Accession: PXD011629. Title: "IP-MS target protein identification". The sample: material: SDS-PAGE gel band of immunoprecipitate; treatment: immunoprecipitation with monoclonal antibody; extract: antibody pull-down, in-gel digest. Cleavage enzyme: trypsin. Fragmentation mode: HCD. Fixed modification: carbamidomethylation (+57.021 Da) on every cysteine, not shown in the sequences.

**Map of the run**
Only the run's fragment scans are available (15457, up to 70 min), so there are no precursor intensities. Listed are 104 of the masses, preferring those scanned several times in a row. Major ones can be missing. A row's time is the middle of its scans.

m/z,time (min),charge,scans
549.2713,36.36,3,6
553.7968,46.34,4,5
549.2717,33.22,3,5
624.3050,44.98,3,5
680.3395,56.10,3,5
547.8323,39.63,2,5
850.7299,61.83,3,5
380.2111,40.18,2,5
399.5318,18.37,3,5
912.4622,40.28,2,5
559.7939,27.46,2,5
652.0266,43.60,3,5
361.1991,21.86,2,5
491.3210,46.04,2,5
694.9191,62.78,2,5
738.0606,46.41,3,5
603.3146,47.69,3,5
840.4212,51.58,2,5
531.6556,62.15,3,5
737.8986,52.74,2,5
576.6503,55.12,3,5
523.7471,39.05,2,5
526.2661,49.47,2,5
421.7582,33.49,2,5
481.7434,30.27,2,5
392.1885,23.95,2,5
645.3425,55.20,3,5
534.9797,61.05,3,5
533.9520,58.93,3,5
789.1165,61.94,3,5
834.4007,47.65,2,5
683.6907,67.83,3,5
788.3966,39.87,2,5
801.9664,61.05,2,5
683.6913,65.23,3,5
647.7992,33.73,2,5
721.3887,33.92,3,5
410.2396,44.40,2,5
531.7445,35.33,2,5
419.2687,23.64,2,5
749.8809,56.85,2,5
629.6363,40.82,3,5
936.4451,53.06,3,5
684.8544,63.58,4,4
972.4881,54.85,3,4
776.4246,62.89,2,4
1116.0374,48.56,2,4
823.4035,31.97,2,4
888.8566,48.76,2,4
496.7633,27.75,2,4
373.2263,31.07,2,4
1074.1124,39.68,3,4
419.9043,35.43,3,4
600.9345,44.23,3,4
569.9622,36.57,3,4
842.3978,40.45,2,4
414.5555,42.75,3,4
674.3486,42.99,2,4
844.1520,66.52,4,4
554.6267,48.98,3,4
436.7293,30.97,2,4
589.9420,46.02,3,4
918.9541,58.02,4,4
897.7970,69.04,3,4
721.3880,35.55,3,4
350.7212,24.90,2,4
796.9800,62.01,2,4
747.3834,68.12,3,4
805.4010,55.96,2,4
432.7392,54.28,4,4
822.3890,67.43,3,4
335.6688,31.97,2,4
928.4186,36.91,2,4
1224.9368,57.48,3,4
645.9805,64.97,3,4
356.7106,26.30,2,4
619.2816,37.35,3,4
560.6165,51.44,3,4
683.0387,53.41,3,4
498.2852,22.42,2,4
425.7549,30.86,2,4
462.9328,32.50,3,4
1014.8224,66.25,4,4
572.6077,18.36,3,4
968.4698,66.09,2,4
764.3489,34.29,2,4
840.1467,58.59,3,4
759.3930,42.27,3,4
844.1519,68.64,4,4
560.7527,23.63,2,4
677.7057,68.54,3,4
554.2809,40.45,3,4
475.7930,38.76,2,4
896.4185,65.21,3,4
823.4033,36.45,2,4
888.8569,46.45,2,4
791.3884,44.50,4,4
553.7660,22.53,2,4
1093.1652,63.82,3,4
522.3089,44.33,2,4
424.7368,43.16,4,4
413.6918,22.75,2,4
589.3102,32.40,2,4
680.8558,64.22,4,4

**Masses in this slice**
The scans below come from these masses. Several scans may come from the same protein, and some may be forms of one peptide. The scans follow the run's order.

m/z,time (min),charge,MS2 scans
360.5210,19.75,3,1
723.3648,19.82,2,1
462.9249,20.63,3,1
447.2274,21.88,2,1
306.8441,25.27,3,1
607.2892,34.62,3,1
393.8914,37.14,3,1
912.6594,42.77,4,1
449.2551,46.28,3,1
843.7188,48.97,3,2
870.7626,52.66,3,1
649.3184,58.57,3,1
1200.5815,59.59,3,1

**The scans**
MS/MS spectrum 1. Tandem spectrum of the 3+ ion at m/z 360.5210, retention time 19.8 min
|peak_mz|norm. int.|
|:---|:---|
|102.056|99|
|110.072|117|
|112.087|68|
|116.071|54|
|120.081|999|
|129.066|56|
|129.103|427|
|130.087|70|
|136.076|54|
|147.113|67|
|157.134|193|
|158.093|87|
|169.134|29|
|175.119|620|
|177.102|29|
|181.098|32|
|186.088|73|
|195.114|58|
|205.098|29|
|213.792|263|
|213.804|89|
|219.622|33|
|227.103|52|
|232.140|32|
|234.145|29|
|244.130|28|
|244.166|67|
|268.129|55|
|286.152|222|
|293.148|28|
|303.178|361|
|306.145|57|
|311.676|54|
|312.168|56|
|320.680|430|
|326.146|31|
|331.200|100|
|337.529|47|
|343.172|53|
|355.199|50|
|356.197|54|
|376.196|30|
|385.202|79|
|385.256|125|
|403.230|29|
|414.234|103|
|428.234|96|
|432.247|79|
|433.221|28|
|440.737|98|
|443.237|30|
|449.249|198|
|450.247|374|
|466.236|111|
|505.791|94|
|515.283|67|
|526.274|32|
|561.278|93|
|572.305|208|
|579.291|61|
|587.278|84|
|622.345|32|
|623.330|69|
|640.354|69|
Matches:
* KKDEEFQR	99%
Source protein: Putative divalent cation/proton antiporter TMEM165 (TMEM165, Q9HC07, Homo sapiens)
Fragment matches:
120.081: F immonium
175.119: y1+
129.103: b2++
450.247: y3+
303.178: y2+
286.152: y2-NH3+
102.056: E immonium
561.278: y4-H2O+
158.093: y1-NH3+
112.087: R-NH3 immonium
579.291: y4+
355.199: b3-NH3+
433.221: y3-NH3+
244.130: internal-KD

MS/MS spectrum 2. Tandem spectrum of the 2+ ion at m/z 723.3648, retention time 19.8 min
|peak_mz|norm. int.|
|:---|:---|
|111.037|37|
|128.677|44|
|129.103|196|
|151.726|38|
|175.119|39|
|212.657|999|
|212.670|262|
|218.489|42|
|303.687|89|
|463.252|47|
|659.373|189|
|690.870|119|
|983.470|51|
Matches:
* KEGNTEQPVQTSK	60%
Source protein: REST corepressor 3 (RCOR3, Q9P2K3, Homo sapiens), if the peptide is right
Fragment matches:
129.103: y1-H2O+
659.373: y6+
983.470: b9+
463.252: y4+

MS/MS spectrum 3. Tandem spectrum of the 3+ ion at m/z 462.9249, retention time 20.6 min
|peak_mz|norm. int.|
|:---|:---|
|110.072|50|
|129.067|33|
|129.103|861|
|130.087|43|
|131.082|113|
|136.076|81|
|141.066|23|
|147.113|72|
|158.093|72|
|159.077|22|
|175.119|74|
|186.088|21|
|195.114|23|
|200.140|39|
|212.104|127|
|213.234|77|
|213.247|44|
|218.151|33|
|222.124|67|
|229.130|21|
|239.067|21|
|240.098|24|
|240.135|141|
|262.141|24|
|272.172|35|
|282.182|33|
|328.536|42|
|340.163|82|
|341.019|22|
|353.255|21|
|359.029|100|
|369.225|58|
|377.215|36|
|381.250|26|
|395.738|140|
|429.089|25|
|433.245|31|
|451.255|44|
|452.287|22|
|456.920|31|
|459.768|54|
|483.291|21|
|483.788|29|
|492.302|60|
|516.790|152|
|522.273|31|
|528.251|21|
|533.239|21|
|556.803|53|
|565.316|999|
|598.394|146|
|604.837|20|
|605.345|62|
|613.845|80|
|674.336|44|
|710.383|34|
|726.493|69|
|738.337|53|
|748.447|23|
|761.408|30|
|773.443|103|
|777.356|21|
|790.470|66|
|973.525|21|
Matches:
* EKPNQPAPRPPR	99%
Source protein: UBX domain-containing protein 6 (UBXN6, Q9BZV1, Homo sapiens)
Fragment matches:
565.316: y10++
516.790: y9++
240.135: b2-H2O+
395.738: y7++
212.104: internal-PN
773.443: y7-NH3+
340.163: internal-PNQ
175.119: y1+
158.093: y1-NH3+
790.470: y7+
369.225: y3+
459.768: y8++
556.803: y10-NH3++
451.255: y8-NH3++
377.215: y10+++
272.172: y2+
456.920: precursor-H2O+++
195.114: internal-PP

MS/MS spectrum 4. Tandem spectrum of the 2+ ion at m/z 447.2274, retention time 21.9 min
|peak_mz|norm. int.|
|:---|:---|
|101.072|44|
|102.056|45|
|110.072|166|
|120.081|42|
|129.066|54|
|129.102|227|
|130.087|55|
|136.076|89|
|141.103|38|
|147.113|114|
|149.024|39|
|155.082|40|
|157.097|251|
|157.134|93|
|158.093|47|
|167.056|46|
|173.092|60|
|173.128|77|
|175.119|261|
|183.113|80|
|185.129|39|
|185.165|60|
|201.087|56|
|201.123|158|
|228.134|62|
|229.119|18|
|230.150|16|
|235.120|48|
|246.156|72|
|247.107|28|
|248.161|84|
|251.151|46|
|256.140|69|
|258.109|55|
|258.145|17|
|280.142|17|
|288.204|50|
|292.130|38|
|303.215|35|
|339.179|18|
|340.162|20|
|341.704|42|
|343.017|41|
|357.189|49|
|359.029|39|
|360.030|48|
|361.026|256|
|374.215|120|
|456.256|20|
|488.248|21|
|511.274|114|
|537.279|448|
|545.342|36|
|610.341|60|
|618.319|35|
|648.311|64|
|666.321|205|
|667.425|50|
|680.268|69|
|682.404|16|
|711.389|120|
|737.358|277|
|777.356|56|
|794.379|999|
Matches:
* VGAEYQAR	99%
Source protein: REST corepressor 3 (RCOR3, Q9P2K3, Homo sapiens)
Fragment matches:
794.379: y7+
537.279: y4+
737.358: y6+
175.119: y1+
157.097: b2+
129.102: a2+
666.321: y5+
374.215: y3+
136.076: Y immonium
246.156: y2+
228.134: b3+
173.092: internal-AE-CO
201.087: internal-AE
777.356: y7-NH3+
258.109: internal-GAE
129.066: internal-GA
357.189: y3-NH3+
158.093: y1-NH3+
102.056: E immonium
101.072: Q immonium
292.130: internal-YQ

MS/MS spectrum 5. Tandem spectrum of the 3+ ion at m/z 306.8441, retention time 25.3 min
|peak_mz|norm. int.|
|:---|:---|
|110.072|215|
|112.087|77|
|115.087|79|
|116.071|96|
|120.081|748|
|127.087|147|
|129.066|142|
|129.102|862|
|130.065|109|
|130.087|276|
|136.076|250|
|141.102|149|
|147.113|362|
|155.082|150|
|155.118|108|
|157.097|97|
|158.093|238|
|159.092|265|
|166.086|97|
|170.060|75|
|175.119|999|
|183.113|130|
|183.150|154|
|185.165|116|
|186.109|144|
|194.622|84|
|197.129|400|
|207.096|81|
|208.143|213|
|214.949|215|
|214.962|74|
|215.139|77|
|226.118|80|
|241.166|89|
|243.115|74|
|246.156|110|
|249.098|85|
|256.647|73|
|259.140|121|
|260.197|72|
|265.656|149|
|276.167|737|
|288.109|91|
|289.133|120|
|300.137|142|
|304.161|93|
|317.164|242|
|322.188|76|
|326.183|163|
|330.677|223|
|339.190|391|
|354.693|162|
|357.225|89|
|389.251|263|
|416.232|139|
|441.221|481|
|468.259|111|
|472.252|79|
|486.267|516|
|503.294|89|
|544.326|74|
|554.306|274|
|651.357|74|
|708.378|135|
Matches:
* KMGVNLTR	99%
Source protein: Pyrroline-5-carboxylate reductase 2 (PYCR2, Q96C36, Homo sapiens)
Fragment matches:
175.119: y1+
276.167: y2+
486.267: y4-NH3+
389.251: y3+
317.164: b3+
158.093: y1-NH3+
300.137: b3-NH3+
416.232: b4+
259.140: y2-NH3+
503.294: y4+
112.087: R-NH3 immonium
243.115: b2-NH3+

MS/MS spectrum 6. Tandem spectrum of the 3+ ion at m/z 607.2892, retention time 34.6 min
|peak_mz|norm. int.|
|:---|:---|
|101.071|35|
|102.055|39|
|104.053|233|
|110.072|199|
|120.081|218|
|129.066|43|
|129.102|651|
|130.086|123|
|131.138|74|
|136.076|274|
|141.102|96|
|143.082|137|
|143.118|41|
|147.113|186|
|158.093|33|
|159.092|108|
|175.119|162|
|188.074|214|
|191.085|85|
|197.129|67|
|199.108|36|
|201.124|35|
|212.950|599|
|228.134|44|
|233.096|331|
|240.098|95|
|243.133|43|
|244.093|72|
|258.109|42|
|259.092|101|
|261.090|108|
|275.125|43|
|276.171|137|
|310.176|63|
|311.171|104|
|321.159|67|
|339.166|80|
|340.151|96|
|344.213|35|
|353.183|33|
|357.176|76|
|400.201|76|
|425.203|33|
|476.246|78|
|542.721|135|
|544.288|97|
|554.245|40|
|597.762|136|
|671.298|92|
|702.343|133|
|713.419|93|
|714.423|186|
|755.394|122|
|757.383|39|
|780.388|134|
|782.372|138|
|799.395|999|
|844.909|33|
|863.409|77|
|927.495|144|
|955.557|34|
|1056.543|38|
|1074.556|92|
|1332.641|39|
Matches:
* MEGGIEEFKPPESNQK	99%
Source protein: REST corepressor 3 (RCOR3, Q9P2K3, Homo sapiens)
Fragment matches:
799.395: y7+
129.102: y1-H2O+
233.096: a2+
104.053: M immonium
120.081: F immonium
147.113: y1+
927.495: y8+
782.372: y7-NH3+
780.388: y14++
702.343: y6+
130.086: y1-NH3+
261.090: b2+
1074.556: y9+
476.246: y4+
400.201: y7++
357.176: internal-EGGI
244.093: internal-EGG
228.134: internal-GGI
102.055: E immonium
1332.641: y11+
1056.543: y9-H2O+
101.071: Q immonium
844.909: y15++

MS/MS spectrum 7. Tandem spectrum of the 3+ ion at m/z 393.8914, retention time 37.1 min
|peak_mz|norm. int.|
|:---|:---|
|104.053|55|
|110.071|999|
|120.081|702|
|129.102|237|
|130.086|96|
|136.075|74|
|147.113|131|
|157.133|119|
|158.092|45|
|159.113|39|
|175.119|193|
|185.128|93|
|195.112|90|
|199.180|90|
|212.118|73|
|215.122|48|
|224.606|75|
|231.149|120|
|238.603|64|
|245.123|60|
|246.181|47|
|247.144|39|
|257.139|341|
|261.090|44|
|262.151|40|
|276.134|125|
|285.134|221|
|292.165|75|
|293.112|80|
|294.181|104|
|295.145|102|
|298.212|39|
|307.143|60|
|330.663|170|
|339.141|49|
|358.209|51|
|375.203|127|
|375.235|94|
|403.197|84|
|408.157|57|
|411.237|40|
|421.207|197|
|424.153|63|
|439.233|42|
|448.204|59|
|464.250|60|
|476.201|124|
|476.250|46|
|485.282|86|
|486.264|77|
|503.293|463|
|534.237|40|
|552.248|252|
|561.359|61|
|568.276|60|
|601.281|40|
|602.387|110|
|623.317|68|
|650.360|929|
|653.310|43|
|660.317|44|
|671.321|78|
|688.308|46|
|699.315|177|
Matches:
* HSNHLALIFK	99%
Source protein: Mitogen-activated protein kinase kinase kinase 1 (MAP3K1, Q13233, Homo sapiens)
Fragment matches:
110.071: H immonium
120.081: F immonium
129.102: y1-H2O+
330.663: b6++
147.113: y1+
476.201: b4+
294.181: y2+
295.145: b5++
130.086: y1-NH3+
238.603: b4++
448.204: a4+
339.141: b3+
660.317: b6+
298.212: internal-LAL

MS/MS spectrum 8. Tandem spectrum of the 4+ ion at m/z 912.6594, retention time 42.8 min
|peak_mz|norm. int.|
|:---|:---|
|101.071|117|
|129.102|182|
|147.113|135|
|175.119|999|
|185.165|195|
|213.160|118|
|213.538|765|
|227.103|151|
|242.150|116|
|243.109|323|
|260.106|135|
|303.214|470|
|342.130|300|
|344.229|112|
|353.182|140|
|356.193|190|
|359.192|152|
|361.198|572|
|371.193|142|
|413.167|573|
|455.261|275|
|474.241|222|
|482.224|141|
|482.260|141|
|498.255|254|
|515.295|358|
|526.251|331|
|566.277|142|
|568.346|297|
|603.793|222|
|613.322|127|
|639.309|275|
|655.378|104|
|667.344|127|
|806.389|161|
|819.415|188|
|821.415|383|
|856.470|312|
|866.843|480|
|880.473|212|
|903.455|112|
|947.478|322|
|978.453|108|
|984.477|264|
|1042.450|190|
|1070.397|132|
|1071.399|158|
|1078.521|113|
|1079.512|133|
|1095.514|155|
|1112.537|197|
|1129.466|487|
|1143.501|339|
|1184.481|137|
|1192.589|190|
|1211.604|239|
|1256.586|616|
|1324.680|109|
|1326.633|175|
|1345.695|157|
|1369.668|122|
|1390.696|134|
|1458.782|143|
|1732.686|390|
Matches:
* M[Oxidation]LPHAPGVQMQAIPEDAIPEESGDEDEDDPDKR	90%
Source protein: Histone deacetylase 1 (HDAC1, Q13547, Homo sapiens)
Fragment matches:
175.119: y1+
1256.586: b24-H2O++
413.167: internal-PEDA
1129.466: y20++
866.843: y15++
303.214: y2+
1732.686: y15+
515.295: y4+
526.251: internal-PEDAI
947.478: b9+
342.130: internal-PED
639.309: b12++
474.241: b9++
603.793: b11++
819.415: b8+
566.277: b5+
1390.696: b13+
101.071: Q immonium
1078.521: b10+
Likely interfering peptide: VINQILTEMDGM[Oxidation]STKK, charge 2, m/z 912.47; its peaks: y1+ 147.113, b2+ 213.160, b4+ 455.261, b5+ 568.346, y6+ 667.344, y9+ 1042.450, y10+ 1143.501, y12+ 1369.668

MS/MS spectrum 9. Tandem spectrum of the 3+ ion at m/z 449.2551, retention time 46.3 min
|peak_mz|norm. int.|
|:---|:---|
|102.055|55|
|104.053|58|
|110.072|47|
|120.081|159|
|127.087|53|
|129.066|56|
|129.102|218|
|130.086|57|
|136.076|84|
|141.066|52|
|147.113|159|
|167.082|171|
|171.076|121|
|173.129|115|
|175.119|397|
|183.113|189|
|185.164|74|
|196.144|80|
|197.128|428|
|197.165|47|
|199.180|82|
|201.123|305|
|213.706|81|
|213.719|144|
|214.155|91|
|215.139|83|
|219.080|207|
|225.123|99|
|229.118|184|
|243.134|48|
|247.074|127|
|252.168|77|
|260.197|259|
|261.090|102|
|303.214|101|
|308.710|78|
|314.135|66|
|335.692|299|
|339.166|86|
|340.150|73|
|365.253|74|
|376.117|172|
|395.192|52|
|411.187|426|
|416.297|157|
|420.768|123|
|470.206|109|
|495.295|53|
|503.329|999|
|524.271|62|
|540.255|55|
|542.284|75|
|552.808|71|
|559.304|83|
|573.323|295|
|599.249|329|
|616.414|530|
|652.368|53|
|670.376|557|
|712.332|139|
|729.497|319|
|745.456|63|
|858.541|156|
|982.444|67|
Matches:
* QLDMELISLKR	99%
Source protein: REST corepressor 3 (RCOR3, Q9P2K3, Homo sapiens)
Fragment matches:
503.329: y4+
616.414: y5+
175.119: y1+
599.249: b5-H2O+
729.497: y6+
201.123: internal-IS
219.080: internal-DM-CO
183.113: internal-IS-H2O
229.118: internal-LD
376.117: internal-DME
416.297: y3+
858.541: y7+
712.332: b6-H2O+
247.074: internal-DM
420.768: y7-H2O++
173.129: internal-IS-CO
470.206: b4-H2O+
261.090: internal-ME
303.214: y2+
225.123: b2-NH3+
214.155: a2+
339.166: b3-H2O+
215.139: internal-EL-CO
308.710: y5++
252.168: y4++
365.253: y6++
340.150: b3-NH3+
552.808: y9++
104.053: M immonium
102.055: E immonium
495.295: y8++
243.134: internal-EL

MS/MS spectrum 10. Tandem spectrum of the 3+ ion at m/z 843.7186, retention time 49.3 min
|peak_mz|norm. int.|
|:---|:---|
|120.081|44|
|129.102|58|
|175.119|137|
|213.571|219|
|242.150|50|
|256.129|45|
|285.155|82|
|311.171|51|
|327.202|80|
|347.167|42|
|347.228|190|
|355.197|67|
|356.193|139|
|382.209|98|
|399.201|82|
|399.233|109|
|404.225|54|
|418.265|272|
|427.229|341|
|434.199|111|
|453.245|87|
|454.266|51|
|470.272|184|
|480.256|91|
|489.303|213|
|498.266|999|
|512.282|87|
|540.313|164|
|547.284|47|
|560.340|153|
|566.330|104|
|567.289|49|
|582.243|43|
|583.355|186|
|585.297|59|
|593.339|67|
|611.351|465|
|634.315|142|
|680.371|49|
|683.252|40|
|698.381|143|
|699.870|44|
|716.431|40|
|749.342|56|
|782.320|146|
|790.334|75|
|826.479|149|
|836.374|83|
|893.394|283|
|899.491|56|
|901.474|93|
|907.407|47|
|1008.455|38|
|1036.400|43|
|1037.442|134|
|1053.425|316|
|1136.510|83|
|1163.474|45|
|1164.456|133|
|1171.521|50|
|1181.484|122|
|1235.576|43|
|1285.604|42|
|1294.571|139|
Matches:
* VMEM[Oxidation]FQPSAVVLQCGSDSLSGDR	50%
* VM[Oxidation]EMFQPSAVVLQCGSDSLSGDR	50%
Source protein: Histone deacetylase 1 (HDAC1, Q13547, Homo sapiens)
Fragment matches (first sequence):
1053.425: y10+
893.394: y9+
782.320: b6+
634.315: y6+
1294.571: y12+
175.119: y1+
1037.442: b9+
1164.456: y11-NH3+
1181.484: y11+
434.199: y4+
1136.510: b10+
836.374: y8+
355.197: internal-PSAV
749.342: y7+
454.266: internal-PSAVV
547.284: y5+
256.129: internal-PSA
1163.474: y11-H2O+
120.081: F immonium
1235.576: b11+
582.243: y11-H2O++
1036.400: y10-NH3+
347.167: y3+

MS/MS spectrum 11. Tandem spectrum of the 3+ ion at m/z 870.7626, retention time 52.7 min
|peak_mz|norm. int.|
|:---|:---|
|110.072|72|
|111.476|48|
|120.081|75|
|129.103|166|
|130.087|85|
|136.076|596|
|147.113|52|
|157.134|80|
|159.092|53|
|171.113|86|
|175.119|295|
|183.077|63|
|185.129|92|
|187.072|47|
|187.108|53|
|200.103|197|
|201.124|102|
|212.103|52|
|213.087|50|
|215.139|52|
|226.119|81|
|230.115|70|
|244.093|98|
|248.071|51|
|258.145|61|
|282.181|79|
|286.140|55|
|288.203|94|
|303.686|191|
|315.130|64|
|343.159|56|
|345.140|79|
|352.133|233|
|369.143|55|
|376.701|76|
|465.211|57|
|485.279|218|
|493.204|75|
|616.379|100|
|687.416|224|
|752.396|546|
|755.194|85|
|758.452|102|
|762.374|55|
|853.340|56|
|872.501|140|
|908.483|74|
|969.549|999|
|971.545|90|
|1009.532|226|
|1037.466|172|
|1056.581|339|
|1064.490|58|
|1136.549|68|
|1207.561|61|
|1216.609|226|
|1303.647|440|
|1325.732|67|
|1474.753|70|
Matches:
* GMYLTQEDVVAVSCSPNAANTILR picked at isotope +1	99%
Source protein: REST corepressor 3 (RCOR3, Q9P2K3, Homo sapiens)
Fragment matches:
969.549: y9+
136.076: Y immonium
1303.647: y12+
1056.581: y10+
175.119: y1+
352.133: b3+
1216.609: y11+
687.416: y6+
485.279: y9++
1037.466: b9+
872.501: y8+
758.452: y7+
616.379: y5+
288.203: y2+
171.113: internal-VA
230.115: internal-TQ
258.145: internal-AVS
1207.561: b11+
187.108: internal-VS
215.139: internal-LT
212.103: internal-PN
248.071: internal-SC

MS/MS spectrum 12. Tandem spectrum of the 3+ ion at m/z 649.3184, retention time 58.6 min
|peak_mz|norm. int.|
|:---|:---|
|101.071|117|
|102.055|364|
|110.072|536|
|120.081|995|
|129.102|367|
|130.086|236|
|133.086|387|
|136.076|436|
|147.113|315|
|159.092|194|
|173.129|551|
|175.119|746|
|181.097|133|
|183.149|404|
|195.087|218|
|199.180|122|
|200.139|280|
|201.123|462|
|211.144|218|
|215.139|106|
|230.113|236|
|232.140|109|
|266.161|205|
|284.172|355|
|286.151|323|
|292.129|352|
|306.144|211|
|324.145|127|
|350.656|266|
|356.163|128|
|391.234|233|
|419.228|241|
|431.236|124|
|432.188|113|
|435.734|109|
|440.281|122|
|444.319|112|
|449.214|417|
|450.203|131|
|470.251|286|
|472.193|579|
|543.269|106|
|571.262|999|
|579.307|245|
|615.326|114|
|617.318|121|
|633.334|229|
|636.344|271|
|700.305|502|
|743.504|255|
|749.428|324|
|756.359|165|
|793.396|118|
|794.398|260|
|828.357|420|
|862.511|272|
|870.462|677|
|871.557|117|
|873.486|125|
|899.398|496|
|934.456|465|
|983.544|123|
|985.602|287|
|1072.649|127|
Matches:
* HGYNVEQALGM[Oxidation]LFWHK	99%
Source protein: REST corepressor 3 (RCOR3, Q9P2K3, Homo sapiens)
Fragment matches:
571.262: b5+
120.081: F immonium
870.462: y7-CH4SO+
472.193: b4+
110.072: H immonium
700.305: b6+
899.398: b8+
934.456: y7+
136.076: Y immonium
828.357: b7+
129.102: y1-H2O+
102.055: E immonium
284.172: y2+
147.113: y1+
470.251: y3+
350.656: b6++
130.086: y1-NH3+
195.087: b2+
266.161: y2-H2O+
159.092: W immonium
450.203: b8++
324.145: internal-WH
983.544: y8-CH4SO+
617.318: y4+
101.071: Q immonium
543.269: a5+

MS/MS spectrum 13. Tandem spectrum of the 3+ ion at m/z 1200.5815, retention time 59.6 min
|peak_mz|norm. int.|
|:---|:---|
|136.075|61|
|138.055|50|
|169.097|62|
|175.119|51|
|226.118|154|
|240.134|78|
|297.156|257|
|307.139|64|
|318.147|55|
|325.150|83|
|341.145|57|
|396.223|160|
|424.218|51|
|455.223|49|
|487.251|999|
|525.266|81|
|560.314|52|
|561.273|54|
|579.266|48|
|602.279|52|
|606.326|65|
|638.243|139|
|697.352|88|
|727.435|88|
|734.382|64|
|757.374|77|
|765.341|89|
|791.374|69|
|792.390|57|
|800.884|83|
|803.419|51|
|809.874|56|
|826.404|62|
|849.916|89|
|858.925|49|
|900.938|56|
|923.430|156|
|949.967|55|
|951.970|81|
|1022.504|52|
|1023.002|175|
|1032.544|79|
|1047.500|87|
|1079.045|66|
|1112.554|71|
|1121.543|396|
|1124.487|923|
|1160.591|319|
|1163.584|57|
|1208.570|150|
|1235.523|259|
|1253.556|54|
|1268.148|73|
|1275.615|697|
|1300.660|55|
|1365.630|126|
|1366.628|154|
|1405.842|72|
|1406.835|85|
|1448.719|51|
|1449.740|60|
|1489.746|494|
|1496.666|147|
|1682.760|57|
Matches: no reliable match

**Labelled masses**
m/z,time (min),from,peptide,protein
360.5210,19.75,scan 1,KKDEEFQR,TMEM165
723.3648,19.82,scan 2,KEGNTEQPVQTSK (uncertain),"RCOR3, if the peptide is right"
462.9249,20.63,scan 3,EKPNQPAPRPPR,UBXN6
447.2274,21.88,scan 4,VGAEYQAR,RCOR3
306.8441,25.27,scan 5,KMGVNLTR,PYCR2
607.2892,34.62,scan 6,MEGGIEEFKPPESNQK,RCOR3
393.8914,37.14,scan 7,HSNHLALIFK,MAP3K1
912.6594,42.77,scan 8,M[Oxidation]LPHAPGVQMQAIPEDAIPEESGDEDEDDPDKR,HDAC1
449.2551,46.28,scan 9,QLDMELISLKR,RCOR3
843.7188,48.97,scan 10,VMEM[Oxidation]FQPSAVVLQCGSDSLSGDR (site uncertain),HDAC1
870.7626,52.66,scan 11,GMYLTQEDVVAVSCSPNAANTILR picked at isotope +1,RCOR3
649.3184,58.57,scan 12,HGYNVEQALGM[Oxidation]LFWHK,RCOR3
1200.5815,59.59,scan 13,unlabelled,-

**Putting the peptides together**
- Scans 4, 6, 9, 11 and 12: 5 peptides of REST corepressor 3 (RCOR3, Q9P2K3, Homo sapiens). These scans cover residues 3-10, 54-69, 220-254 and 270-285 of its 495 residues. Scan 2 may belong here too.
- Scans 8 and 10: 2 peptides of Histone deacetylase 1 (HDAC1, Q13547, Homo sapiens). These scans cover residues 248-270 and 372-404 of its 482 residues.